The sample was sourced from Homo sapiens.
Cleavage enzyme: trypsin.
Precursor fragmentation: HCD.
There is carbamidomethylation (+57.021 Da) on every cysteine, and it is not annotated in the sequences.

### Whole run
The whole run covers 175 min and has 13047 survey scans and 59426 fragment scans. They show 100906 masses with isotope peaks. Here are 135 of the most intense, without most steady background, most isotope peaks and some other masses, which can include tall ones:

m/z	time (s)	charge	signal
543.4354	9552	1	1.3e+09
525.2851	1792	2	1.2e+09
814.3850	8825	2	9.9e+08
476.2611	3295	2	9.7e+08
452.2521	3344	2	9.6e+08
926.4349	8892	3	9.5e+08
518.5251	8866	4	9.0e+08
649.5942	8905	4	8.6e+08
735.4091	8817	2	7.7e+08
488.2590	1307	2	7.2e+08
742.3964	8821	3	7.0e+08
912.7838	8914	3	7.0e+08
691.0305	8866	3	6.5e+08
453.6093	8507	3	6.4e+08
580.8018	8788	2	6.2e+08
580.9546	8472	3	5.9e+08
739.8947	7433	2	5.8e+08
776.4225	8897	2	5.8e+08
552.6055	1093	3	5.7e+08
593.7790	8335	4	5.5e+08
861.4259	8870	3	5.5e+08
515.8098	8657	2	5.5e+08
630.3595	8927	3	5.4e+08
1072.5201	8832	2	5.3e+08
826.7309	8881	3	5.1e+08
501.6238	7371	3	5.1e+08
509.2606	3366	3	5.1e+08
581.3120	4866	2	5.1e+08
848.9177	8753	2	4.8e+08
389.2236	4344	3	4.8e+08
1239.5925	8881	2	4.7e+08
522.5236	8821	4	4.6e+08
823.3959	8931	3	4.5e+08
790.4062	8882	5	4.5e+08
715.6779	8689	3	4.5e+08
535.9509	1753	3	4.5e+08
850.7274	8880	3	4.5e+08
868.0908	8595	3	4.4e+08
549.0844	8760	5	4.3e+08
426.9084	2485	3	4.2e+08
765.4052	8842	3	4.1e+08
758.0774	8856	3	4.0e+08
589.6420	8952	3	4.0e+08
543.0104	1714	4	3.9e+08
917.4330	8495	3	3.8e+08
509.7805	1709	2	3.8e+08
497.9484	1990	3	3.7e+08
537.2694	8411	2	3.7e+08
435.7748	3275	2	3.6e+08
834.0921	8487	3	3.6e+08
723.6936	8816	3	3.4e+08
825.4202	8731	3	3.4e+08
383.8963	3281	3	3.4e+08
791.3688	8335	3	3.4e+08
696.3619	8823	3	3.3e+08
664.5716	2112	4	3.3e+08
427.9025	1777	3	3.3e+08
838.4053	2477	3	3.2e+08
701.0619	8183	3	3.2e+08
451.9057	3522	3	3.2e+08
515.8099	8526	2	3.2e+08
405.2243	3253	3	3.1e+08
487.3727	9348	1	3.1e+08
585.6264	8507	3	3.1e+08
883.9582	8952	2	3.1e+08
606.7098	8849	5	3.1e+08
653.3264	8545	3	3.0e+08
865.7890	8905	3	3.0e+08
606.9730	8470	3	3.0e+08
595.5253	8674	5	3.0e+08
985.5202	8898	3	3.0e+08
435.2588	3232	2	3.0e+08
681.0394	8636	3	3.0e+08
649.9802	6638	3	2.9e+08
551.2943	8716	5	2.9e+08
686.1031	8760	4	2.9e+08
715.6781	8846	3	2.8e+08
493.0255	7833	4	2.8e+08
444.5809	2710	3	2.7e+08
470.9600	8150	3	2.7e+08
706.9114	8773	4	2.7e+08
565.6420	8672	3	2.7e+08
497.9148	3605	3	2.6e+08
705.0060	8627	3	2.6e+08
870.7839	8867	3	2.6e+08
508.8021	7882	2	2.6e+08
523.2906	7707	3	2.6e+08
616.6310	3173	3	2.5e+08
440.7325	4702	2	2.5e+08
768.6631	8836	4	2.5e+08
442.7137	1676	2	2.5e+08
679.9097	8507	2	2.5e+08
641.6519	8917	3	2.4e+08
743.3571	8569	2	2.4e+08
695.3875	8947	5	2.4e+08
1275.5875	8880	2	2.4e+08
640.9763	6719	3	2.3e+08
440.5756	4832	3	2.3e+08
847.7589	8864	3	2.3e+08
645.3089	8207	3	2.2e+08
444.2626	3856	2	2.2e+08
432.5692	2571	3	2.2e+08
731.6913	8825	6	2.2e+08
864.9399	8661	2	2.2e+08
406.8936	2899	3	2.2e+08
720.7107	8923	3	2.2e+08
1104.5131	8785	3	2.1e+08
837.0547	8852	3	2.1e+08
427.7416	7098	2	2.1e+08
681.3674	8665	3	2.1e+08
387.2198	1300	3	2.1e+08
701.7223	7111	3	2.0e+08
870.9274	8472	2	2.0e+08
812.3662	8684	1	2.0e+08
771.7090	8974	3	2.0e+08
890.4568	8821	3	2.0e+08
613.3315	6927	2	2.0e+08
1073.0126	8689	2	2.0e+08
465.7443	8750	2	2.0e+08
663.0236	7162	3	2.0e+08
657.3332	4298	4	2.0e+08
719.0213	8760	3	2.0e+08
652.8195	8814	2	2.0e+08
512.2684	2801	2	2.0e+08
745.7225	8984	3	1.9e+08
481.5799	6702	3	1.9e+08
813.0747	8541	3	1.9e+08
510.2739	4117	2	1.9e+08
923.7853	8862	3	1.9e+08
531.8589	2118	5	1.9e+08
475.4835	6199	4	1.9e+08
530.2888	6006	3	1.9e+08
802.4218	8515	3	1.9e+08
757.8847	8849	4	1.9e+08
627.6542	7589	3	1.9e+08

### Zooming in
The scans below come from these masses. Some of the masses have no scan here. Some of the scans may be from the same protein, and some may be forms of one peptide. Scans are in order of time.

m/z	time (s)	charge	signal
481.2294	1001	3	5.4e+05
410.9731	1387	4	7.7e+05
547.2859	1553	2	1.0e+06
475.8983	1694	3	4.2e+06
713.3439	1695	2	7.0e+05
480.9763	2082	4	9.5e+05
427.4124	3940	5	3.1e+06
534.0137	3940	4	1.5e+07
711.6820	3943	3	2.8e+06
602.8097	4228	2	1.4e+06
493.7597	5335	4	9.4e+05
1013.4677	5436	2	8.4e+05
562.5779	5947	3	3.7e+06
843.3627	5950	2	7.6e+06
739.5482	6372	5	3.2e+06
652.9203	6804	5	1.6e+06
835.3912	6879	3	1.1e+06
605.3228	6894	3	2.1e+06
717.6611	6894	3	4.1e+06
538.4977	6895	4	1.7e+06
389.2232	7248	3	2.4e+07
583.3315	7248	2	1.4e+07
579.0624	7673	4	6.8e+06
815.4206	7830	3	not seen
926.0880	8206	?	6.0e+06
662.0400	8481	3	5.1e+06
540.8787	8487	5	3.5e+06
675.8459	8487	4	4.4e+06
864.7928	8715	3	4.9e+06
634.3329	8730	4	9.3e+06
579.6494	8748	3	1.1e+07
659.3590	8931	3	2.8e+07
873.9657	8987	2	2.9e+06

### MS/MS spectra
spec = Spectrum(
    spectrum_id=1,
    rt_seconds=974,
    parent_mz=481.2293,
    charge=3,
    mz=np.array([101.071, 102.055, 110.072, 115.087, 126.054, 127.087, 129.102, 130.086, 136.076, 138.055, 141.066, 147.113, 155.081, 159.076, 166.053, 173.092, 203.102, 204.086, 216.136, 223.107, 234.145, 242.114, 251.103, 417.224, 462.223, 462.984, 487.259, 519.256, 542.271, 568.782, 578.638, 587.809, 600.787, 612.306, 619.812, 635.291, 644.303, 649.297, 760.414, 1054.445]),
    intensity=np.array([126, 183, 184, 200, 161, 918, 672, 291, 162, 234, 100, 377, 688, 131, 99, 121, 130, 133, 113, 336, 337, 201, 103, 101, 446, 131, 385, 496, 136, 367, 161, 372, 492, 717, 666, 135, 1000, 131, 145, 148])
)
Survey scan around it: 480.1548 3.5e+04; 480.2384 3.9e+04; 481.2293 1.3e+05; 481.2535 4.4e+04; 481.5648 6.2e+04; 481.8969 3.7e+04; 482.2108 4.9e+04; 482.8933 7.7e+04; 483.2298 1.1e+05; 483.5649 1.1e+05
Explained peaks: y11++ at 644.303 | a2 at 127.087 | y11-CH4SO++ at 612.306 | b2 at 155.081 | y1-H2O at 129.102 | y9++ at 519.256 | y10++ at 600.787 | y12+++ at 462.223 | y9-CH4SO++ at 487.259 | y1 at 147.113 | y2 at 234.145 | internal SY-CO at 223.107 | y1-NH3 at 130.086 | b3 at 242.114 | imm E at 102.055 | imm Y at 136.076 | imm Q at 101.071 | y3-NH3++ at 173.092 | y2-H2O at 216.136 | internal SY at 251.103 | y7++ at 417.224
Call: GPSYGM(ox)SREVQSK
Reliability: very high
Protein: Transgelin (TAGLN, Q01995)

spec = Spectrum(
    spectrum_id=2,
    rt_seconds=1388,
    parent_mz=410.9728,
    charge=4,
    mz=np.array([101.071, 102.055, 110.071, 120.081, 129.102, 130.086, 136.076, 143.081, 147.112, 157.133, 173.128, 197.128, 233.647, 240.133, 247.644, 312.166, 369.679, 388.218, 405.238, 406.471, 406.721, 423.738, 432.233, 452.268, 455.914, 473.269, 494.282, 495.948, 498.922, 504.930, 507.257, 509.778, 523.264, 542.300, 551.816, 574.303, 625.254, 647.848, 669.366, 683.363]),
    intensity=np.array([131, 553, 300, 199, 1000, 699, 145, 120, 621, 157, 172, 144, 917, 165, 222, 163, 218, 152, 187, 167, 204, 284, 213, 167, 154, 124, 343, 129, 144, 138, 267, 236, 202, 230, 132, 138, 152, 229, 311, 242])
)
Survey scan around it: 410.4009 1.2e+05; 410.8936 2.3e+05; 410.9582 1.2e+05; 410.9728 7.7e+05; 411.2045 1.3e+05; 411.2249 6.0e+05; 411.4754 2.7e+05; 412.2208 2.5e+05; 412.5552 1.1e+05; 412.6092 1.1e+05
Explained peaks: y1-H2O at 129.102 | y1-NH3 at 130.086 | y1 at 147.112 | imm E at 102.055 | b4 at 494.282 | imm H at 110.071 | b12++ at 683.363 | y9++ at 509.778 | b11++ at 647.848 | b4++ at 247.644 | b6++ at 369.679 | b11+++ at 432.233 | prec-NH3++++ at 406.721 | prec-H2O++++ at 406.471 | y8++ at 452.268 | b5++ at 312.166 | b12+++ at 455.914 | b13+++ at 498.922 | y10++ at 574.303
Call: LRSHEDTVRLSAEK
Reliability: high
Protein: Rootletin (CROCC, Q5TZA2)

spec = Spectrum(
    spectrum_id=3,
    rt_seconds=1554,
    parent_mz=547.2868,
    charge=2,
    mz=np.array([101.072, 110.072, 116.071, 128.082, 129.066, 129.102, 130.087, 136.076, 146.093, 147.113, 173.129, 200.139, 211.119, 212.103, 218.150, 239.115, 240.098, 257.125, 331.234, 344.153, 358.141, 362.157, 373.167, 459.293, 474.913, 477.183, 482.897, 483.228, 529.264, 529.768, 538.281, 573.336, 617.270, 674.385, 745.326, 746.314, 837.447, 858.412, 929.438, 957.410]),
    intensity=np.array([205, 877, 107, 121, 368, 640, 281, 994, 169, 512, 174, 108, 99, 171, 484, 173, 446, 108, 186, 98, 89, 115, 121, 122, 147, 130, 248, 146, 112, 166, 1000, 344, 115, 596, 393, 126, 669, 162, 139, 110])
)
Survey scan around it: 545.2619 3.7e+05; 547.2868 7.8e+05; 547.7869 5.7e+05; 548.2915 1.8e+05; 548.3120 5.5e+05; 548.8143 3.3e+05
Explained peaks: prec-H2O++ at 538.281 | imm Y at 136.076 | y7 at 837.447 | y1-H2O at 129.102 | y6 at 674.385 | y1 at 147.113 | y2 at 218.150 | b2-NH3 at 240.098 | b6-H2O at 745.326 | y5 at 573.336 | y1-NH3 at 130.087 | a1 at 101.072 | y3 at 331.234 | b2-H2O at 239.115 | b7-H2O at 858.412 | b6-NH3 at 746.314 | y4 at 459.293 | b5-H2O at 617.270 | b2 at 257.125 | y2-H2O at 200.139
Call: QQYTNQLAK
Reliability: very high
Protein: Syntaxin-7 (STX7, O15400)

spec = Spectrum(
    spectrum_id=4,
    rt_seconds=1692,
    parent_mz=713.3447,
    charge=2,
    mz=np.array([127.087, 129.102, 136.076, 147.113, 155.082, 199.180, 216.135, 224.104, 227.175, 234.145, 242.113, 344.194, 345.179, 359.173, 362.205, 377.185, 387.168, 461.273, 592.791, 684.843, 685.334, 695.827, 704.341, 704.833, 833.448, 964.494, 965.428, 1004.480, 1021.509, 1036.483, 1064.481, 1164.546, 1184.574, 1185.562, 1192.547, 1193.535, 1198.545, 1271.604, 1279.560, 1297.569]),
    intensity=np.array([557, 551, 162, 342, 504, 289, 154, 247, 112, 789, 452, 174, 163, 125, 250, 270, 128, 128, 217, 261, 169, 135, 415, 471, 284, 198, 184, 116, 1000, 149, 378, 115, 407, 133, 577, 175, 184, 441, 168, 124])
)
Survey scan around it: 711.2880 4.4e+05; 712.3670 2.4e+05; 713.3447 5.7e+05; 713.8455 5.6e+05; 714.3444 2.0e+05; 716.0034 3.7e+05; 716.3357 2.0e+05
Relative to scan 1, this peptide measures about 15.99 Da lighter. Shared peaks include scan 1's b2, b3, y1 and y2. Moved by the same mass, divided by the ion's charge: scan 1's y10++ to 592.791.
Explained peaks: y9 at 1021.509 | y2 at 234.145 | b11 at 1192.547 | a2 at 127.087 | y1-H2O at 129.102 | b2 at 155.082 | prec-NH3++ at 704.833 | b3 at 242.113 | y11 at 1271.604 | prec-H2O++ at 704.341 | y10 at 1184.574 | b10 at 1064.481 | y1 at 147.113 | y7 at 833.448 | y3 at 362.205 | b3-H2O at 224.104 | y10++ at 592.791 | y8 at 964.494 | y3-H2O at 344.194 | y3-NH3 at 345.179 | imm Y at 136.076 | y2-H2O at 216.135 | a10 at 1036.483 | b4-H2O at 387.168 | y4 at 461.273 | y9-NH3 at 1004.480 | a11 at 1164.546
Call: GPSYGMSREVQSK
Reliability: very high
Protein: Transgelin (TAGLN, Q01995)

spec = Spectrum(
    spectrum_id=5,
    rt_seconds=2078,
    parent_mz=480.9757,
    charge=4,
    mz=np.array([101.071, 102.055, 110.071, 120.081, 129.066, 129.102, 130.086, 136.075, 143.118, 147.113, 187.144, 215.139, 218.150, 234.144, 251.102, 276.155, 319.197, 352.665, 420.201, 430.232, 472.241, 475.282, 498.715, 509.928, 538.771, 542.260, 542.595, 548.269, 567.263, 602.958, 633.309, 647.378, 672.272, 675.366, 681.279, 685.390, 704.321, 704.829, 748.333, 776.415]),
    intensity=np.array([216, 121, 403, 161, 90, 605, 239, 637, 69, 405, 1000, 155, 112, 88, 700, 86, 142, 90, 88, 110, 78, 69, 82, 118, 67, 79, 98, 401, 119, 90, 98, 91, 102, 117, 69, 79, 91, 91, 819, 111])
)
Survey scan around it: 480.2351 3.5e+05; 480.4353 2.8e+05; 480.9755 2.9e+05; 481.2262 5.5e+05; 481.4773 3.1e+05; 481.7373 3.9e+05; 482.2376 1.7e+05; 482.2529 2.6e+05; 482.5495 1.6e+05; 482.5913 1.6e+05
Explained peaks: a2 at 251.102 | imm Y at 136.075 | y1-H2O at 129.102 | y1 at 147.113 | imm H at 110.071 | y14+++ at 548.269 | y1-NH3 at 130.086 | imm Q at 101.071 | y3 at 319.197 | imm E at 102.055 | y13+++ at 509.928 | y2 at 218.150 | y7 at 776.415 | y4-NH3 at 430.232 | b11-H2O++ at 672.272 | y6 at 647.378 | b11++ at 681.279 | y9++ at 538.771
Call: DYDSARHHYESLQTAK
Reliability: very high
Protein: Myc box-dependent-interacting protein 1 (BIN1, O00499)

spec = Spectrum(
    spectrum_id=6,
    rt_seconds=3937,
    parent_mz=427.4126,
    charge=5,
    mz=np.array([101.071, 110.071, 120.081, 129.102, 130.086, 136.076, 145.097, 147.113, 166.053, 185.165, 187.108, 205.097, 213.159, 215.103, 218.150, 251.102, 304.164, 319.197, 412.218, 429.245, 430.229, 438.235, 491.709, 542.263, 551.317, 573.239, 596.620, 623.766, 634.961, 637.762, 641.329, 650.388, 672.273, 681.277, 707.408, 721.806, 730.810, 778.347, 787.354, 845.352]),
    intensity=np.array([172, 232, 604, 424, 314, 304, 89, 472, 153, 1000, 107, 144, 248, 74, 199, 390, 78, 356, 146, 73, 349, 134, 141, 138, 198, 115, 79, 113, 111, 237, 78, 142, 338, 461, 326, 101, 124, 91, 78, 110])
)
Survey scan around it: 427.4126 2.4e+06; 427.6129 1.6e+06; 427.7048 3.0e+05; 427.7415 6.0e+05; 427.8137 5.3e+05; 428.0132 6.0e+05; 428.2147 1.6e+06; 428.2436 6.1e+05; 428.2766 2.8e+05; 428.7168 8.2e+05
Relative to scan 5, this peptide measures about 212.15 Da heavier. The peaks in common include scan 5's y1, y2 and y3. Shifted by that mass, divided by the ion's charge: that scan's b11++ to 787.354 (b13++ here).
Explained peaks: a2 at 185.165 | y1 at 147.113 | y1-H2O at 129.102 | y3 at 319.197 | y4-NH3 at 430.229 | y1-NH3 at 130.086 | imm Y at 136.076 | b2 at 213.159 | imm H at 110.071 | y2 at 218.150 | imm Q at 101.071 | internal VD-CO at 187.108 | b13-H2O++ at 778.347 | b13++ at 787.354 | internal VD at 215.103 | y4-H2O at 429.245
Call: LVDYDSARHHYESLQTAK
Reliability: high
Protein: Myc box-dependent-interacting protein 1 (BIN1, O00499)
Probably mixed in: FGVIYQK [z=2] - b2 at 205.097 | b3 at 304.164 | y3 at 438.235 | y4 at 551.317 | y5 at 650.388 | y6 at 707.408

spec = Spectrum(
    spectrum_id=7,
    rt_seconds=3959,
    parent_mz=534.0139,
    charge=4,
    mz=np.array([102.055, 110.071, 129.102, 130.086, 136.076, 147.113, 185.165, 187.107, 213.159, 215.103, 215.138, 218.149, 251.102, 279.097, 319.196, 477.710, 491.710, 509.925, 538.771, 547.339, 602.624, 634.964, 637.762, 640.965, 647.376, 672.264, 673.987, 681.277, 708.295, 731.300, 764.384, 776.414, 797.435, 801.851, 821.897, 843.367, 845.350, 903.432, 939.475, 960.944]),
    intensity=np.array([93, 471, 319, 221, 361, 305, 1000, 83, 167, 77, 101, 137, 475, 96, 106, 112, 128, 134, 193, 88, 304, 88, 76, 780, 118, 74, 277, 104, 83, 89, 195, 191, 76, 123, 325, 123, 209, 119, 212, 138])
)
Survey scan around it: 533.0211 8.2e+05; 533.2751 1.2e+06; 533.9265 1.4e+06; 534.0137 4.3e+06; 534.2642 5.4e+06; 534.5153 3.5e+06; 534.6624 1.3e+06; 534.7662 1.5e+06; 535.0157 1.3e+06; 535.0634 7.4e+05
Same neutral mass as scan 6, in a different charge state and at about the same time. Recurring here: scan 6's b2, y1, y2 and y3.
Explained peaks: a2 at 185.165 | y16+++ at 640.965 | internal DY-CO at 251.102 | imm H at 110.071 | imm Y at 136.076 | y14++ at 821.897 | y1-H2O at 129.102 | y1 at 147.113 | y15+++ at 602.624 | y17+++ at 673.987 | y1-NH3 at 130.086 | y8 at 939.475 | y13++ at 764.384 | y9++ at 538.771 | y7 at 776.414 | b2 at 213.159 | y16++ at 960.944 | y2 at 218.149 | y13+++ at 509.925 | y15++ at 903.432 | y6 at 647.376 | y3 at 319.196 | internal DY at 279.097 | imm E at 102.055 | internal VD-CO at 187.107 | internal VD at 215.103
Call: LVDYDSARHHYESLQTAK
Reliability: very high
Protein: Myc box-dependent-interacting protein 1 (BIN1, O00499)

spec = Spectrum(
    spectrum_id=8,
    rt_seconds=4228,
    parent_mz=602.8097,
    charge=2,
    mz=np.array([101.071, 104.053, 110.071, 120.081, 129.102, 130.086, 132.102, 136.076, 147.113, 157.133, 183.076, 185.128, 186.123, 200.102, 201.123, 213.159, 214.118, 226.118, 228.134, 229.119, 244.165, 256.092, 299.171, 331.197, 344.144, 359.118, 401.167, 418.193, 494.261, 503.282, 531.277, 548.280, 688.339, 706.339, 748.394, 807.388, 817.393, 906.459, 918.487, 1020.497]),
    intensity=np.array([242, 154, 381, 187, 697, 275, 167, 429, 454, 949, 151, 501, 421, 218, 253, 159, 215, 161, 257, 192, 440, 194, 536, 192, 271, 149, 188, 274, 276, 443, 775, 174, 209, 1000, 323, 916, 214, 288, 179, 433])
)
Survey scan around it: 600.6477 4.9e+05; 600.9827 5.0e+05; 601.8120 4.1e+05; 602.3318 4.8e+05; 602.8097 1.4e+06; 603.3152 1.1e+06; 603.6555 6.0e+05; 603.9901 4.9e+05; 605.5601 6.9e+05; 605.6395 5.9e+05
Explained peaks: y6 at 706.339 | a2 at 157.133 | y7 at 807.388 | y1-H2O at 129.102 | b3 at 299.171 | b2 at 185.128 | y1 at 147.113 | y2 at 244.165 | y9 at 1020.497 | imm Y at 136.076 | internal NV-CO at 186.123 | y8 at 906.459 | y4 at 494.261 | y1-NH3 at 130.086 | internal LN at 228.134 | internal VT at 201.123 | internal NV at 214.118 | y3 at 331.197
Call: ALNVTPDYSPK
Reliability: high
Protein: Tetratricopeptide repeat protein 5 (TTC5, Q8N0Z6)

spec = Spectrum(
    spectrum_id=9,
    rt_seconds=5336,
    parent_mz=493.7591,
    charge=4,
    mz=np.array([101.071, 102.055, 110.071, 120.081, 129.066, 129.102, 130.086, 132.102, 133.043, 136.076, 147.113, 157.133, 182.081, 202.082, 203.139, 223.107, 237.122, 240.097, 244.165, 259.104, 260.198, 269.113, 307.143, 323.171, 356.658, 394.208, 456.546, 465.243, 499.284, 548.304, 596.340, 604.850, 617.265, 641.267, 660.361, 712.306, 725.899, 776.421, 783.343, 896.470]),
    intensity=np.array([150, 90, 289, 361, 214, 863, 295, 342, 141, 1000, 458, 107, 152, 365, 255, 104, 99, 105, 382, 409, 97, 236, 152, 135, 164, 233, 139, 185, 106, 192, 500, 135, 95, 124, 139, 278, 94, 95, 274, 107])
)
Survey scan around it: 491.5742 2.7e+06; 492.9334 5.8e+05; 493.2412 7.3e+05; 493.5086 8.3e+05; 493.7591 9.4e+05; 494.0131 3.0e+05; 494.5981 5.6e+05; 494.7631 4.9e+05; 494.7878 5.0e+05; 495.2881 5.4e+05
Explained peaks: imm Y at 136.076 | y1-H2O at 129.102 | y10-NH3++ at 596.340 | y1 at 147.113 | y1-NH3 at 130.086 | y9++ at 548.304 | a1 at 101.071 | y11-NH3++ at 660.361 | y10++ at 604.850 | y7 at 896.470 | b2-NH3 at 240.097 | y2 at 260.198 | y13++ at 776.421 | b5-H2O at 617.265 | y12++ at 725.899 | imm E at 102.055
Call: QQYTNQLAKETDKYIK at M+1
Reliability: high
Protein: Syntaxin-7 (STX7, O15400)

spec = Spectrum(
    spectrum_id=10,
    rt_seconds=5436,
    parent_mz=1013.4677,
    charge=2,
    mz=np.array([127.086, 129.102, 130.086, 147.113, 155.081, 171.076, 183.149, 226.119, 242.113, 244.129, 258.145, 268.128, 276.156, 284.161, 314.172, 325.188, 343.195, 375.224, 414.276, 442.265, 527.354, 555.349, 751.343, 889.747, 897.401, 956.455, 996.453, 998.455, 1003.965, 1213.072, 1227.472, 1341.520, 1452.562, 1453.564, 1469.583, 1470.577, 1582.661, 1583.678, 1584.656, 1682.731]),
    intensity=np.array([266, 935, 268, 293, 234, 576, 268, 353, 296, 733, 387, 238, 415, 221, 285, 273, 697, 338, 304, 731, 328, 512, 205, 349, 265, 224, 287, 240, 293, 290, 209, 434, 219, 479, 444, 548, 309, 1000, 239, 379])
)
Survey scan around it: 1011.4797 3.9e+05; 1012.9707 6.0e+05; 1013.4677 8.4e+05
Explained peaks: y1-H2O at 129.102 | b2 at 244.129 | b4 at 442.265 | b3 at 343.195 | b5 at 555.349 | y12-H2O at 1453.564 | y2 at 276.156 | y2-H2O at 258.145 | b2-H2O at 226.119 | y3 at 375.224 | a5 at 527.354 | y1 at 147.113 | internal DVV at 314.172 | b3-H2O at 325.188 | y1-NH3 at 130.086 | y13 at 1584.656
Call: KDVVLMDDDVECTMVEK
Reliability: high
Protein: Protein kinase C theta type (PRKCQ, Q04759)

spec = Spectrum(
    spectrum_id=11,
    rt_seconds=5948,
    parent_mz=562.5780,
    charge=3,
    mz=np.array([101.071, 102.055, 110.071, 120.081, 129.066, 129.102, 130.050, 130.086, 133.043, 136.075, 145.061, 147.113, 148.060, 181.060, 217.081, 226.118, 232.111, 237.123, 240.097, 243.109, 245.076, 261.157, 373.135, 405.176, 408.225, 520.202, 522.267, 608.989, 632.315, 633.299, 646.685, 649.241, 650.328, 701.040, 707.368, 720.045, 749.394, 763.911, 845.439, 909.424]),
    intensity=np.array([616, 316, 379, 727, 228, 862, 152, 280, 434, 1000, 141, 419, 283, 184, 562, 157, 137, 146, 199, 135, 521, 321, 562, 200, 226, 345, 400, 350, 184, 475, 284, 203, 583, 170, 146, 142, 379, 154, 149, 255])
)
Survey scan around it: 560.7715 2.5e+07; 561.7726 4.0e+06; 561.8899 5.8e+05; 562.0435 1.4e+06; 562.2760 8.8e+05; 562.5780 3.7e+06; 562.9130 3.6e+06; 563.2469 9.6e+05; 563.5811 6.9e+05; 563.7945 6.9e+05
Explained peaks: y1-H2O at 129.102 | imm F at 120.081 | imm Q at 101.071 | y5 at 650.328 | a2 at 217.081 | b3 at 373.135 | b2 at 245.076 | y5-NH3 at 633.299 | imm C(cam) at 133.043 | y1 at 147.113 | y4 at 522.267 | y6 at 749.394 | b4 at 520.202 | y2 at 261.157 | imm E at 102.055 | y1-NH3 at 130.086 | y7 at 909.424 | y3 at 408.225 | b5 at 649.241 | internal EQF at 405.176 | internal QN at 243.109
Call: DEQFEQCVQNFNK
Reliability: very high
Protein: Myc box-dependent-interacting protein 1 (BIN1, O00499)

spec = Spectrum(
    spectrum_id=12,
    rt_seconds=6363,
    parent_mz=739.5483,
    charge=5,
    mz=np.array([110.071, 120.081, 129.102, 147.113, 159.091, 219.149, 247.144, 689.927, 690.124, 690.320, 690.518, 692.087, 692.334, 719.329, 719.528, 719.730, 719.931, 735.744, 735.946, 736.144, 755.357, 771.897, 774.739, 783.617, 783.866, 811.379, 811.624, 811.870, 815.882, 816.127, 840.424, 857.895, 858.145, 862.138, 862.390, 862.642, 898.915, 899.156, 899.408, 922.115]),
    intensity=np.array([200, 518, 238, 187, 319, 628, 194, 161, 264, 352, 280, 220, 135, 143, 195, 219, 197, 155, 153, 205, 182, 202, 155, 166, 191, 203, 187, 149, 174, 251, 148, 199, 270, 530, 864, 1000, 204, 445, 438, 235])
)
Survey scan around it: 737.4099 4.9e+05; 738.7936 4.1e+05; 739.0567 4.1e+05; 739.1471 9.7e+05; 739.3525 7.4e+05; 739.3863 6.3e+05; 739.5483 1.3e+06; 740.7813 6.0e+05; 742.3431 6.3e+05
Explained peaks: a2 at 219.149 | imm F at 120.081 | imm W at 159.091 | y1-H2O at 129.102 | y25+++ at 922.115 | y31^5 iso2 at 719.730 | prec-NH3^5 iso2 at 736.144 | y14++ at 771.897 | imm H at 110.071 | y31^5 iso3 at 719.931 | y31^5 iso1 at 719.528 | b2 at 247.144 | y1 at 147.113 | prec-NH3^5 at 735.744 | prec-NH3^5 iso1 at 735.946 | y15++ at 840.424 | y31^5 at 719.329
Call: VFWENHDPTQGMRQGNDHGTQYRSAIYPTSAK at M+2
Reliability: low
Protein: Mitochondrial peptide methionine sulfoxide reductase (MSRA, Q9UJ68), if the peptide is right

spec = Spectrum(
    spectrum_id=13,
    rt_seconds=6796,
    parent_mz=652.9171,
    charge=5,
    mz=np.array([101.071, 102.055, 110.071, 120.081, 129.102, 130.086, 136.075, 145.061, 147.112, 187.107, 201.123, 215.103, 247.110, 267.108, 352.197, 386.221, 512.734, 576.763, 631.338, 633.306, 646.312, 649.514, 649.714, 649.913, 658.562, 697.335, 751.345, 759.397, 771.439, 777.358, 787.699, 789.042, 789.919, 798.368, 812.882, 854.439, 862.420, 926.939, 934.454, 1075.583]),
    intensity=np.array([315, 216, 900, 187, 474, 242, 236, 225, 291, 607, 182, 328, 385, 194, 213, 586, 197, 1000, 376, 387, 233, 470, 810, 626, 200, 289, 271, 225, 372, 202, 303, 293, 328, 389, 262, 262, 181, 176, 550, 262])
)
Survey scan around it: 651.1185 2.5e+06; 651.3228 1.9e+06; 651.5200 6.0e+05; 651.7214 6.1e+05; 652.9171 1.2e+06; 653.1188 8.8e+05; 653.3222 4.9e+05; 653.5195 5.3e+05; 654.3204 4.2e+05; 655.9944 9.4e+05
Explained peaks: b9++ at 576.763 | imm H at 110.071 | prec-NH3^5 iso1 at 649.714 | prec-NH3^5 iso2 at 649.913 | y15++ at 934.454 | y1-H2O at 129.102 | prec-NH3^5 at 649.514 | b10++ at 633.306 | y5 at 631.338 | y13++ at 789.919 | imm Q at 101.071 | b19+++ at 789.042 | y1 at 147.112 | b11++ at 697.335 | b18+++ at 751.345 | y14++ at 854.439 | y1-NH3 at 130.086 | y6 at 759.397 | imm E at 102.055 | b8++ at 512.734 | b2 at 267.108
Call: HENQMRDLQLQCEANVRELHQLQNEK
Reliability: high
Protein: STE20-like serine/threonine-protein kinase (SLK, Q9H2G2)

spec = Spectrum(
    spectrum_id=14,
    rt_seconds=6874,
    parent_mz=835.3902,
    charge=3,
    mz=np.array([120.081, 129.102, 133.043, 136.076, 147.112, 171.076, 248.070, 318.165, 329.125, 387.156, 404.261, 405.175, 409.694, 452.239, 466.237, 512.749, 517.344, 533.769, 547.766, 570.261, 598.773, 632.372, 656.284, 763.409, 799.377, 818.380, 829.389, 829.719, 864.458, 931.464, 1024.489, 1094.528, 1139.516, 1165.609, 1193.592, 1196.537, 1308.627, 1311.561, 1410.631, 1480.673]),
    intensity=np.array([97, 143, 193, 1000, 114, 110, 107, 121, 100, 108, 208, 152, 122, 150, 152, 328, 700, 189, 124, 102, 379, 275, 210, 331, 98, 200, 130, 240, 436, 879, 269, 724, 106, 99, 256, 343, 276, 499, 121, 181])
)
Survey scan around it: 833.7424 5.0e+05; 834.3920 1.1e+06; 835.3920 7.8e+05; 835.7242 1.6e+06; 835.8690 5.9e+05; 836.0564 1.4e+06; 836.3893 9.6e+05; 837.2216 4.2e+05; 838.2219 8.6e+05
Explained peaks: imm Y at 136.076 | b8 at 931.464 | b9 at 1094.528 | y4 at 517.344 | y11 at 1311.561 | y7 at 864.458 | y10++ at 598.773 | y10 at 1196.537 | y6 at 763.409 | y8++ at 512.749 | b11 at 1308.627 | y5 at 632.372 | y8 at 1024.489 | b10 at 1193.592 | prec-NH3+++ at 829.719 | y11++ at 656.284 | y3 at 404.261 | b7 at 818.380 | a1 at 133.043 | b13 at 1480.673 | b8++ at 466.237 | y1-H2O at 129.102 | prec-H2O+++ at 829.389 | b9++ at 547.766 | b7++ at 409.694 | y12 at 1410.631 | y1 at 147.112 | b2 at 248.070 | y9 at 1139.516 | y9++ at 570.261 | b3-H2O at 329.125 | a10 at 1165.609
Call: CSVIRDSLYVDGDCTMDIRTK
Reliability: very high
Protein: Profilin-2 (PFN2, P35080)

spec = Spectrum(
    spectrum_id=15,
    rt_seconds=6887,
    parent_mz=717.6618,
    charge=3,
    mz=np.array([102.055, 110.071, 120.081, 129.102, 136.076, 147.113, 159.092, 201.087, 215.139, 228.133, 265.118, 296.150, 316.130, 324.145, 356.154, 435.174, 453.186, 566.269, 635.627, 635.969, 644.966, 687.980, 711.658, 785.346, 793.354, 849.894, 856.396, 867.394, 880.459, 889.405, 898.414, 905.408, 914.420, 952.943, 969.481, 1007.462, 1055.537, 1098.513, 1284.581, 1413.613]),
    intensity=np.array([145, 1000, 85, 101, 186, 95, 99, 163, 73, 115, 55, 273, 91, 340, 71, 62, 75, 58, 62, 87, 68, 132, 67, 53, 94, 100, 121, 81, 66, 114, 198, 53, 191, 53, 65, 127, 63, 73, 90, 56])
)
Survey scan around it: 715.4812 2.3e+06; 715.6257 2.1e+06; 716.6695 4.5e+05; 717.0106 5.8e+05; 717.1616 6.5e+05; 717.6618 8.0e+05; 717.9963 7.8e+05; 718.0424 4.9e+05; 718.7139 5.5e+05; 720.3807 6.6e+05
Explained peaks: imm H at 110.071 | b2 at 324.145 | a2 at 296.150 | b16++ at 898.414 | y17++ at 914.420 | y2-H2O at 201.087 | imm E at 102.055 | y18++ at 1007.462 | y8 at 856.396 | b16-H2O++ at 889.405 | y16++ at 849.894 | imm W at 159.092 | y15++ at 793.354 | internal WE at 316.130 | y12 at 1284.581 | b7 at 867.394 | b3 at 453.186 | y10 at 1098.513 | internal LT at 215.139 | y3 at 356.154 | prec-H2O+++ at 711.658 | y9 at 969.481 | b3-H2O at 435.174 | b4 at 566.269 | y13 at 1413.613 | y7 at 785.346 | y17-H2O++ at 905.408
Call: HWELTAEGEEIAREGSHEA
Reliability: very high
Protein: Phenylalanine--tRNA ligase alpha subunit (FARSA, Q9Y285)

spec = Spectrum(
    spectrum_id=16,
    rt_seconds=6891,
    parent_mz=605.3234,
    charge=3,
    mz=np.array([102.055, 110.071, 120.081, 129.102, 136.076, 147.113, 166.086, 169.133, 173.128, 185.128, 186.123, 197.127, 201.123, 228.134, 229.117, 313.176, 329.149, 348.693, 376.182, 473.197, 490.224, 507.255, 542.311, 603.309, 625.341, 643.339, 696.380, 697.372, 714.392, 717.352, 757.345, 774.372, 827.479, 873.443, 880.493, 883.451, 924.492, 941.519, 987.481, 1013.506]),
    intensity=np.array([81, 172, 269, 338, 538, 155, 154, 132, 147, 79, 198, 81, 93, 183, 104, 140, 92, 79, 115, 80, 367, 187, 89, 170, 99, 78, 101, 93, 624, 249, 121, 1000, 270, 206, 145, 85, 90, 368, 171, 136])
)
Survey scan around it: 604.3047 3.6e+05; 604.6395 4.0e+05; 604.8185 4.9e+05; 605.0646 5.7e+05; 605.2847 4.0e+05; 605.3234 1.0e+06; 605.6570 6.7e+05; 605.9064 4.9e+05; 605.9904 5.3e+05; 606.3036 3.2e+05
Explained peaks: y7 at 774.372 | b6 at 714.392 | b8 at 941.519 | y4 at 490.224 | y1-H2O at 129.102 | b7 at 827.479 | y6 at 717.352 | y8 at 873.443 | internal QV at 228.134 | y9 at 987.481 | y5 at 603.309 | y1 at 147.113 | internal VT-CO at 173.128 | b5-H2O++ at 313.176 | y7-NH3 at 757.345 | y3 at 376.182 | b6-H2O at 696.380 | b5-H2O at 625.341 | b6-NH3 at 697.372 | internal VT at 201.123 | b8-NH3 at 924.492 | b4 at 542.311 | y4-NH3 at 473.197 | b6-H2O++ at 348.693 | internal AI at 185.128
Call: KWQVTAINVGNINNDK
Reliability: very high
Protein: Glutamate receptor 2 (GRIA2, P42262)

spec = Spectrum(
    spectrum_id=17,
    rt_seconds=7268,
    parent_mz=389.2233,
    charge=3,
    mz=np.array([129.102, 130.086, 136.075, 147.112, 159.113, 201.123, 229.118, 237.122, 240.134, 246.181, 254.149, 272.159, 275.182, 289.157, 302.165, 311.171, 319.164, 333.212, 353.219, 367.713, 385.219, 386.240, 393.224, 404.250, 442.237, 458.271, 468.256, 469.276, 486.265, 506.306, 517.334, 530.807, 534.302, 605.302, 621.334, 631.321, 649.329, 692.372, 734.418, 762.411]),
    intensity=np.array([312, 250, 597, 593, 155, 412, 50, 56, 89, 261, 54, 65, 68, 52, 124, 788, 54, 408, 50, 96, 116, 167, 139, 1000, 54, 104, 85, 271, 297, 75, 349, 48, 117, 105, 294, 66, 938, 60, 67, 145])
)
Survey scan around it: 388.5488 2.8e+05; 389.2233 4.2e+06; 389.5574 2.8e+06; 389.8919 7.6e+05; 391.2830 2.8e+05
Explained peaks: y4 at 404.250 | b5 at 649.329 | imm Y at 136.075 | y1 at 147.112 | a2 at 201.123 | y3 at 333.212 | y5 at 517.334 | y1-H2O at 129.102 | b4 at 486.265 | a5 at 621.334 | y8++ at 469.276 | y2 at 246.181 | y1-NH3 at 130.086 | y4-H2O at 386.240 | b6 at 762.411 | internal LRTY at 534.302 | b3 at 385.219 | a4 at 458.271 | b4-H2O at 468.256 | a6 at 734.418 | b5-H2O at 631.321 | internal LAS at 272.159 | internal LAS-H2O at 254.149 | b2 at 229.118
Call: DLRTYLASVK
Reliability: very high
Protein: Myc box-dependent-interacting protein 1 (BIN1, O00499)

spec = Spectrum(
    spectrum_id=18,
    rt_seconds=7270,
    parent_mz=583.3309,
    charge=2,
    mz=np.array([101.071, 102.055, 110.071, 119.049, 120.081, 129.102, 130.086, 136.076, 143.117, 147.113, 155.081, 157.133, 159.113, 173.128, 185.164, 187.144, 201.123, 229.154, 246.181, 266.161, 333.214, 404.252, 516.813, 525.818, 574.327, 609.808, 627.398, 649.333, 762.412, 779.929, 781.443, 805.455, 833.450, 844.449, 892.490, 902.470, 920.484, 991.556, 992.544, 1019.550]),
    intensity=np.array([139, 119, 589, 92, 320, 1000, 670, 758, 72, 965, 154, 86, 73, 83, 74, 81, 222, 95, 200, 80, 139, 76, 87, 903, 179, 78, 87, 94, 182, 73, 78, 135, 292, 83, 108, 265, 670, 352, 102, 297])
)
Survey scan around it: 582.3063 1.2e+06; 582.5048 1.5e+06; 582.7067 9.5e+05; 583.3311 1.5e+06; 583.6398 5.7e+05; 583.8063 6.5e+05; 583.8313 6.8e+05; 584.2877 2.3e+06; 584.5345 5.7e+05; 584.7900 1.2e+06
The same neutral mass as scan 17, in a different charge state and at about the same time. Recurring here: scan 17's b5, b6, y1, y2, y3 and y4.
Explained peaks: y1-H2O at 129.102 | y1 at 147.113 | y9++ at 525.818 | imm Y at 136.076 | b8 at 920.484 | y1-NH3 at 130.086 | a9 at 991.556 | b9 at 1019.550 | b7 at 833.450 | b8-H2O at 902.470 | a2 at 201.123 | y2 at 246.181 | b6 at 762.412 | prec-H2O++ at 574.327 | y3 at 333.214 | a7 at 805.455 | a8 at 892.490 | y2-NH3 at 229.154 | b5 at 649.333 | y9-H2O++ at 516.813 | y7 at 781.443 | y4 at 404.252
Call: DLRTYLASVK
Reliability: very high
Protein: Myc box-dependent-interacting protein 1 (BIN1, O00499)

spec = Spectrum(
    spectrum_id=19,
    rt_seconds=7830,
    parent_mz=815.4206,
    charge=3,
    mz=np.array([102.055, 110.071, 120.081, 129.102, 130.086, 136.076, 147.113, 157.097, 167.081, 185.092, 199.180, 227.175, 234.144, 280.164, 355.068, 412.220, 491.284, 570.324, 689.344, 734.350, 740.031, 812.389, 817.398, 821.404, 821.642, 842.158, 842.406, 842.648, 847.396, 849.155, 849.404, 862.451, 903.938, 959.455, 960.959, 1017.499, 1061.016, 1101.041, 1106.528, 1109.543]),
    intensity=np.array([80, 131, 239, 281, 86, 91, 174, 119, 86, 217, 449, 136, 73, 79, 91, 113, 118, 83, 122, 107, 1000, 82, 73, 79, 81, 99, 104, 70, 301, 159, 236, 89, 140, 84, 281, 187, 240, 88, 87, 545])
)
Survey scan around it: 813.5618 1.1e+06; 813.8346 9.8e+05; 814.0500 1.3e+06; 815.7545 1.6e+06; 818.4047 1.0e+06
Explained peaks: y21+++ at 740.031 | y21++ at 1109.543 | a2 at 199.180 | y16++ at 847.396 | y1-H2O at 129.102 | y18++ at 960.959 | y20++ at 1061.016 | internal PS at 185.092 | y19++ at 1017.499 | y1 at 147.113 | y17++ at 903.938 | b2 at 227.175 | y13++ at 689.344 | internal PS-CO at 157.097 | y5 at 491.284 | internal PSIN at 412.220 | y8 at 862.451 | y1-NH3 at 130.086 | internal PS-H2O at 167.081 | imm E at 102.055 | y2 at 234.144
Call: LIPSININSDSGENKEEIGSLSK
Reliability: very high
Protein: STE20-like serine/threonine-protein kinase (SLK, Q9H2G2)

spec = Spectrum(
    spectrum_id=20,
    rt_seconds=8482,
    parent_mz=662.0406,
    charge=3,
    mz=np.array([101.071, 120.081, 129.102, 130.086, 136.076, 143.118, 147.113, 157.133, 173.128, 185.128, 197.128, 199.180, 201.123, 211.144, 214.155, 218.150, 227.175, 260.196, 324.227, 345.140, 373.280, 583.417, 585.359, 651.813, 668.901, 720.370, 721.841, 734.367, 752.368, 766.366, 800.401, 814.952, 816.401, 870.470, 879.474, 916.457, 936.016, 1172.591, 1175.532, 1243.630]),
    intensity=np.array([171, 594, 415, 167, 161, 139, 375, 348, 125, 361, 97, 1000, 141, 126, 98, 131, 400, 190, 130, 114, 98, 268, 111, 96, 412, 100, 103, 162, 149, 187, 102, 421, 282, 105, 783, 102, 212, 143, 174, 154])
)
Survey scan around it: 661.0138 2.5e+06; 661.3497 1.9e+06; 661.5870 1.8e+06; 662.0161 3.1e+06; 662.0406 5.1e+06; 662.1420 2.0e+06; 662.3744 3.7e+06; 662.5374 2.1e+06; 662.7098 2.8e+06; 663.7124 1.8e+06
Explained peaks: a2 at 199.180 | y15++ at 879.474 | y14++ at 814.952 | y1-H2O at 129.102 | y12++ at 668.901 | b2 at 227.175 | y1 at 147.113 | y5 at 583.417 | y16++ at 936.016 | y2 at 260.196 | imm Q at 101.071 | y1-NH3 at 130.086 | imm Y at 136.076 | internal PLL at 324.227 | internal PL at 211.144 | y15-H2O++ at 870.470 | y3 at 373.280 | internal VP at 197.128 | b11++ at 651.813
Call: LLEYEPRSGEQVPLLLK
Reliability: very high
Protein: Vacuolar protein sorting-associated protein 16 homolog (VPS16, Q9H269)

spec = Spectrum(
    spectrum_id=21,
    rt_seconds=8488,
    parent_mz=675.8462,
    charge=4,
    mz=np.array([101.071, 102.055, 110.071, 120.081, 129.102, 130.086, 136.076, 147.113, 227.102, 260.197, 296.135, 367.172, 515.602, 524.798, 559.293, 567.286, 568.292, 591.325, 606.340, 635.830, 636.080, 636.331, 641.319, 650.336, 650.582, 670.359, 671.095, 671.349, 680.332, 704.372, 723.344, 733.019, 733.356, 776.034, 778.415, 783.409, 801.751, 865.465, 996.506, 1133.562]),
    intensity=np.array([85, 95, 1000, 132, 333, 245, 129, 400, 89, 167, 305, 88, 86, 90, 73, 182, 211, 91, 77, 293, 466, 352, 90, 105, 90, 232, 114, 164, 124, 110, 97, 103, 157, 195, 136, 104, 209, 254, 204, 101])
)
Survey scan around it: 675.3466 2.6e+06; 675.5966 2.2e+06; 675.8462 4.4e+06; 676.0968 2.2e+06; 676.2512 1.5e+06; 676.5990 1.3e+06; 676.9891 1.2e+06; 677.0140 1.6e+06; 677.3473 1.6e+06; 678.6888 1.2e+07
Explained peaks: imm H at 110.071 | y21++++ iso1 at 636.080 | y1 at 147.113 | y21++++ iso2 at 636.331 | y1-H2O at 129.102 | b3 at 296.135 | y21++++ at 635.830 | y7 at 865.465 | y1-NH3 at 130.086 | b12++ at 670.359 | b15+++ at 568.292 | y20+++ at 801.751 | y8 at 996.506 | b20+++ at 776.034 | y9++ at 567.286 | y2 at 260.197 | prec-NH3++++ iso1 at 671.349 | b19+++ iso1 at 733.356 | imm F at 120.081 | imm Y at 136.076 | y11++ at 680.332 | prec-NH3++++ at 671.095 | b14++ at 783.409 | b19+++ at 733.019 | y9 at 1133.562 | imm E at 102.055 | b10++ at 524.798 | internal PE at 227.102 | b4 at 367.172 | imm Q at 101.071
Call: TGHAEVVRVVYQPEHMSFEELLK at M+2
Reliability: very high
Protein: Mitochondrial peptide methionine sulfoxide reductase (MSRA, Q9UJ68)

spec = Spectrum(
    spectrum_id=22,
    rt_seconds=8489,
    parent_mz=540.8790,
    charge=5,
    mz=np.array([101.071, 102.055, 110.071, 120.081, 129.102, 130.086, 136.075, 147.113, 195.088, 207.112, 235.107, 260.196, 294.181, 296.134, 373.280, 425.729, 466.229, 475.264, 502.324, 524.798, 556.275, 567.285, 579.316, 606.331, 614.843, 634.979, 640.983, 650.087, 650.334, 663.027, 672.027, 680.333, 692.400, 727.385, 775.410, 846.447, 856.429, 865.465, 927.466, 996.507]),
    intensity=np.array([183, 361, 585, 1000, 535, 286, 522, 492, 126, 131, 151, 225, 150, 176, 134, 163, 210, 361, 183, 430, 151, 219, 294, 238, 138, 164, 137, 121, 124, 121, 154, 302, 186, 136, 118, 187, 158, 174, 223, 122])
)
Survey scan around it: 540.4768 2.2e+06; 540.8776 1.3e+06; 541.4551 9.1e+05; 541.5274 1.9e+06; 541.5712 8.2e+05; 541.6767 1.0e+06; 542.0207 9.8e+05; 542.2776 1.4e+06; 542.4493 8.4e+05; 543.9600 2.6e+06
Explained peaks: imm F at 120.081 | imm H at 110.071 | y1-H2O at 129.102 | imm Y at 136.075 | y1 at 147.113 | b10++ at 524.798 | imm E at 102.055 | b9++ at 475.264 | y11++ at 680.333 | y1-NH3 at 130.086 | b11++ at 606.331 | y2 at 260.196 | y9++ at 567.285 | y4 at 502.324 | imm Q at 101.071 | b3 at 296.134 | y7 at 865.465 | b8++ at 425.729 | internal SF at 235.107 | b17+++ at 640.983 | y3 at 373.280 | internal SF-CO at 207.112 | internal GH at 195.088 | y8 at 996.507
Call: TGHAEVVRVVYQPEHMSFEELLK at M+2
Reliability: very high
Protein: Mitochondrial peptide methionine sulfoxide reductase (MSRA, Q9UJ68)

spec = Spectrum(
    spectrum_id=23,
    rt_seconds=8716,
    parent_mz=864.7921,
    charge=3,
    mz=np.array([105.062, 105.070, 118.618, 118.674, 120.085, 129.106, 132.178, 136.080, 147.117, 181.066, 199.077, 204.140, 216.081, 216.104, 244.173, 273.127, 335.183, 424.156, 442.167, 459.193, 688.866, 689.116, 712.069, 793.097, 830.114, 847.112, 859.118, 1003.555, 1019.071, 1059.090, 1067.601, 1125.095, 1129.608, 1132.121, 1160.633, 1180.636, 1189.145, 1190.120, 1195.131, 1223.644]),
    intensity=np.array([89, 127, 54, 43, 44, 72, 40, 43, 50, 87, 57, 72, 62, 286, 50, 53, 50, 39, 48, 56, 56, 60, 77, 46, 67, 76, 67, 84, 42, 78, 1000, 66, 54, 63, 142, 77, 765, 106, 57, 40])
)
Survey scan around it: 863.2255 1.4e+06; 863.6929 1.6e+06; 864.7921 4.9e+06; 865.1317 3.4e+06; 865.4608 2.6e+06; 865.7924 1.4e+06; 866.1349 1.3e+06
Explained peaks: y20++ at 1067.601 | y23++ at 1189.145 | y22++ at 1160.633 | y20-NH3++ at 1059.090 | y23-NH3++ at 1180.636 | prec-NH3+++ at 859.118 | y21++ at 1132.121 | b23++ at 1195.131 | b22++ at 1129.608 | y23+++ at 793.097 | y19++ at 1019.071 | b24++ at 1223.644
Call: SQGGEPTYNVAVGRAGRVLVFVMGK
Reliability: high
Protein: Profilin-2 (PFN2, P35080)

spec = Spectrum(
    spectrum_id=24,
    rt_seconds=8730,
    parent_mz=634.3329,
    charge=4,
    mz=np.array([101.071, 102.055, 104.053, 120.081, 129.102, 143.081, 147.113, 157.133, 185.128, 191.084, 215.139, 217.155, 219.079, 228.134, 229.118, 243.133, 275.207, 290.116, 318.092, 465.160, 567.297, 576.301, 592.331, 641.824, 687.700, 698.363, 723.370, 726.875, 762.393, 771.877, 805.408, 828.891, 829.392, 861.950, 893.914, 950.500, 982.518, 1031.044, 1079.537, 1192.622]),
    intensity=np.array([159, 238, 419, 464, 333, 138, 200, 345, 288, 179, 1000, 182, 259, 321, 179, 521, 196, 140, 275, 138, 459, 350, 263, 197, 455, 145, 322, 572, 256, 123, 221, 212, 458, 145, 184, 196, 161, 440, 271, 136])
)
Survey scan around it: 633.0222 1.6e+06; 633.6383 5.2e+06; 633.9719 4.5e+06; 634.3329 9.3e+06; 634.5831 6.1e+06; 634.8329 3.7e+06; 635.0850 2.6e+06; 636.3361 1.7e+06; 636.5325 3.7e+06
Explained peaks: y18+++ at 687.700 | y18++ at 1031.044 | imm M at 104.053 | a2 at 157.133 | y1-H2O at 129.102 | b2 at 185.128 | imm E at 102.055 | y13++ at 805.408 | y1 at 147.113 | y17++ at 982.518 | imm Q at 101.071 | y14++ at 861.950 | internal ASM at 290.116
Call: IASMAPGALLLEAQKEYEKESQK
Reliability: high
Protein: Vacuolar protein sorting-associated protein 16 homolog (VPS16, Q9H269)

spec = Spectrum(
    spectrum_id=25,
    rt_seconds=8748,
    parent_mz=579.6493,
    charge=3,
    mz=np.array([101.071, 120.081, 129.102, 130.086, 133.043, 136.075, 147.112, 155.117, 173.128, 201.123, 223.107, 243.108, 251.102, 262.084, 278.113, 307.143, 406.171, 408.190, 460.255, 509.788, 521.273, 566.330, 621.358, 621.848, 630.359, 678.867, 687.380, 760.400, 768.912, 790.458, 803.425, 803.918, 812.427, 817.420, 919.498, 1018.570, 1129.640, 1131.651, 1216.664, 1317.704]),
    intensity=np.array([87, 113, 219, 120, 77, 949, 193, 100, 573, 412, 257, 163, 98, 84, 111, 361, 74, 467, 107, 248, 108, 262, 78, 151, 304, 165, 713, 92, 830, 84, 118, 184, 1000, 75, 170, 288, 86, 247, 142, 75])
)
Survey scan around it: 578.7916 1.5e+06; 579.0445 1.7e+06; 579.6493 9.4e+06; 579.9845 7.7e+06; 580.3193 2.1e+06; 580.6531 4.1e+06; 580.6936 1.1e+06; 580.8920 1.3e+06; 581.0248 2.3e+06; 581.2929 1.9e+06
Explained peaks: y13++ at 812.427 | imm Y at 136.075 | y12++ at 768.912 | y11++ at 687.380 | a2 at 173.128 | y3 at 408.190 | b2 at 201.123 | y2 at 307.143 | y10++ at 630.359 | y8 at 1018.570 | y9++ at 566.330 | internal SY-CO at 223.107 | y8++ at 509.788 | y9 at 1131.651 | y1-H2O at 129.102 | y1 at 147.112 | y13-NH3++ at 803.918 | y7 at 919.498 | y11-NH3++ at 678.867 | internal NQ at 243.108 | y10-NH3++ at 621.848 | b10 at 1216.664 | y1-NH3 at 130.086 | y13-H2O++ at 803.425 | internal YN at 278.113 | y4 at 521.273 | y7++ at 460.255 | internal SY at 251.102 | y12-NH3++ at 760.400 | imm Q at 101.071 | internal TC at 262.084 | y6 at 790.458 | y10-H2O++ at 621.358 | imm C(cam) at 133.043 | internal YNQ at 406.171
Call: LSYNQLVERIITCK
Reliability: very high
Protein: Ubiquitin carboxyl-terminal hydrolase MINDY-1 (MINDY1, Q8N5J2)

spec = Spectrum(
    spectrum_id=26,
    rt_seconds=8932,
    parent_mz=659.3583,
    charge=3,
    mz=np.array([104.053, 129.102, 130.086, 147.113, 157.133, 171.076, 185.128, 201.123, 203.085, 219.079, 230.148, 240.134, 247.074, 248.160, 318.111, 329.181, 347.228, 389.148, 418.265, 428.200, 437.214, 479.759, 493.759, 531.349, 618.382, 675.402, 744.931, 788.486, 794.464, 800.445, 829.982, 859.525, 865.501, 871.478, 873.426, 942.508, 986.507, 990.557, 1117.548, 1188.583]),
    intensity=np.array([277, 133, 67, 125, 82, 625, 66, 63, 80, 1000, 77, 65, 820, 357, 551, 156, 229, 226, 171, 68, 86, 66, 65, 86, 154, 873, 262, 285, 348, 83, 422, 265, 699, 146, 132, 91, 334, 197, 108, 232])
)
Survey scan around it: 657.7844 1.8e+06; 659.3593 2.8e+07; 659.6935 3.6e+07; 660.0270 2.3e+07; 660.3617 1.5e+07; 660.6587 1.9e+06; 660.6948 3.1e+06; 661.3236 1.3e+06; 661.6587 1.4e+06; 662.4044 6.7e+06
Explained peaks: a2 at 219.079 | y7 at 675.402 | b2 at 247.074 | y17++ at 865.501 | b3 at 318.111 | y16++ at 829.982 | y2 at 248.160 | y15++ at 794.464 | b9 at 986.507 | y8 at 788.486 | imm M at 104.053 | y9 at 859.525 | y14++ at 744.931 | b11 at 1188.583 | y3 at 347.228 | b4 at 389.148 | y10 at 990.557 | y4 at 418.265 | internal ALGS at 329.181 | y6 at 618.382 | y1-H2O at 129.102 | b8 at 873.426 | y1 at 147.113 | b10 at 1117.548 | b8++ at 437.214 | y5 at 531.349 | internal AL-CO at 157.133 | internal MA at 203.085 | y2-H2O at 230.148 | y1-NH3 at 130.086 | internal AL at 185.128 | b9++ at 493.759 | y4-NH3++ at 201.123
Call: DMAAVQRTLMALGSLAVTK
Reliability: very high
Protein: Transgelin (TAGLN, Q01995)

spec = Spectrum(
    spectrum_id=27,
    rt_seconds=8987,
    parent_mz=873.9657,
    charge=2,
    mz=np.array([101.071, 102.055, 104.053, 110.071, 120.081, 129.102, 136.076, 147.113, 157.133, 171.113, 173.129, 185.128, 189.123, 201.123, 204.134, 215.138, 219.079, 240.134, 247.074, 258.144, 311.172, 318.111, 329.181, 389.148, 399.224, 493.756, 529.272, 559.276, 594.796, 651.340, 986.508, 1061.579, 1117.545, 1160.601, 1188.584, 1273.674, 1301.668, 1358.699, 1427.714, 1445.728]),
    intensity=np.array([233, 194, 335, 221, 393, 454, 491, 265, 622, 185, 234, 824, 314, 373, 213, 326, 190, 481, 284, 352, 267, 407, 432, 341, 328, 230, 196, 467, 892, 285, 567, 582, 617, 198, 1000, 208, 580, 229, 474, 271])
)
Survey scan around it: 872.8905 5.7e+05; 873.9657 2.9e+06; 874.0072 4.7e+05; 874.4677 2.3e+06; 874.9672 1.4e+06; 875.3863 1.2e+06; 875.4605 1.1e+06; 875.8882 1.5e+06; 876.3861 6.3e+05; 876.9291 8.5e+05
Relative to scan 26, this peptide measures about 229.14 Da lighter. Recurring here: that scan's b2, b3, b4, b9, b9++, b10 and b11. Moved by the same mass: scan 26's y4 to 189.123 (y2 here).
Explained peaks: b11 at 1188.584 | b11++ at 594.796 | internal AL at 185.128 | internal AL-CO at 157.133 | b10 at 1117.545 | b12 at 1301.668 | b9 at 986.508 | internal LGS-H2O at 240.134 | b14-H2O at 1427.714 | b10++ at 559.276 | internal ALGS at 329.181 | b3 at 318.111 | internal SL at 201.123 | internal LGS at 258.144 | b4 at 389.148 | imm M at 104.053 | internal TL at 215.138 | y2 at 189.123 | b12++ at 651.340 | b2 at 247.074 | b14 at 1445.728 | internal SL-CO at 173.129 | imm Q at 101.071 | b9++ at 493.756 | b13 at 1358.699 | a12 at 1273.674 | a2 at 219.079 | y2-H2O at 171.113
Call: DMAAVQRTLMALGSLAV
Reliability: very high
Protein: Transgelin (TAGLN, Q01995)

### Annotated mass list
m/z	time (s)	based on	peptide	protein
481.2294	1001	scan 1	GPSYGM(ox)SREVQSK	TAGLN
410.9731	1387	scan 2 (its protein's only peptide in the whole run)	LRSHEDTVRLSAEK	CROCC (rests on one peptide)
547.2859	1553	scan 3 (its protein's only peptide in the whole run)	QQYTNQLAK	STX7 (rests on one peptide)
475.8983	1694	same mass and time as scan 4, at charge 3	GPSYGMSREVQSK	TAGLN
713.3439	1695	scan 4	GPSYGMSREVQSK	TAGLN
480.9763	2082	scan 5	DYDSARHHYESLQTAK	BIN1
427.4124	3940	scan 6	LVDYDSARHHYESLQTAK	BIN1
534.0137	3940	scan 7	LVDYDSARHHYESLQTAK	BIN1
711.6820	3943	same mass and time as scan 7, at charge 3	LVDYDSARHHYESLQTAK	BIN1
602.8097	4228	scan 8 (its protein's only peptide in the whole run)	ALNVTPDYSPK	TTC5 (rests on one peptide)
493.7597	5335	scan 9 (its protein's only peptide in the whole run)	QQYTNQLAKETDKYIK at M+1	STX7 (rests on one peptide)
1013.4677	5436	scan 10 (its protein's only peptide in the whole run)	KDVVLMDDDVECTMVEK	PRKCQ (rests on one peptide)
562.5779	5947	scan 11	DEQFEQCVQNFNK	BIN1
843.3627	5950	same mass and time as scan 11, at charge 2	DEQFEQCVQNFNK	BIN1
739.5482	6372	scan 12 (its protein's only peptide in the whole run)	VFWENHDPTQGMRQGNDHGTQYRSAIYPTSAK at M+2 (uncertain)	MSRA, if the peptide is right (rests on one peptide)
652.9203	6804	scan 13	HENQMRDLQLQCEANVRELHQLQNEK	SLK
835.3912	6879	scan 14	CSVIRDSLYVDGDCTMDIRTK	PFN2
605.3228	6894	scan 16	KWQVTAINVGNINNDK	GRIA2
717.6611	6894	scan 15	HWELTAEGEEIAREGSHEA	FARSA
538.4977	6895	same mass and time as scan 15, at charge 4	HWELTAEGEEIAREGSHEA	FARSA
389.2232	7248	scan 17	DLRTYLASVK	BIN1
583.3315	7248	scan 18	DLRTYLASVK	BIN1
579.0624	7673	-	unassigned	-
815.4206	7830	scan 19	LIPSININSDSGENKEEIGSLSK	SLK
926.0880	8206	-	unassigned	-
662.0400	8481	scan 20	LLEYEPRSGEQVPLLLK	VPS16
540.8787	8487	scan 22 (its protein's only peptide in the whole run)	TGHAEVVRVVYQPEHMSFEELLK at M+2	MSRA (rests on one peptide)
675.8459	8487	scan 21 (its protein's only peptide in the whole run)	TGHAEVVRVVYQPEHMSFEELLK at M+2	MSRA (rests on one peptide)
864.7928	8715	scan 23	SQGGEPTYNVAVGRAGRVLVFVMGK	PFN2
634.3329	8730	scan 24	IASMAPGALLLEAQKEYEKESQK	VPS16
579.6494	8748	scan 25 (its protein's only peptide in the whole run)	LSYNQLVERIITCK	MINDY1 (rests on one peptide)
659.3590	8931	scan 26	DMAAVQRTLMALGSLAVTK	TAGLN
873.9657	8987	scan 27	DMAAVQRTLMALGSLAV	TAGLN

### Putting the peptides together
- Scans 1, 4, 26 and 27: 3 peptides of Transgelin (TAGLN, Q01995). These scans cover residues 5-17 and 122-140 of its 201 residues.
- Scans 3 and 9: 2 peptides of Syntaxin-7 (STX7, O15400). These scans cover residues 56-71 of its 261 residues.
- Scans 5, 6, 7, 11, 17 and 18: 4 peptides of Myc box-dependent-interacting protein 1 (BIN1, O00499). These scans cover residues 41-53, 64-73 and 147-164 of its 593 residues.
- Scans 13 and 19: 2 peptides of STE20-like serine/threonine-protein kinase (SLK, Q9H2G2). These scans cover residues 709-731 and 1127-1152 of its 1235 residues.
- Scans 14 and 23: 2 peptides of Profilin-2 (PFN2, P35080). These scans cover residues 71-116 of its 140 residues.
- Scans 20 and 24: 2 peptides of Vacuolar protein sorting-associated protein 16 homolog (VPS16, Q9H269). These scans cover residues 340-362 and 538-554 of its 839 residues.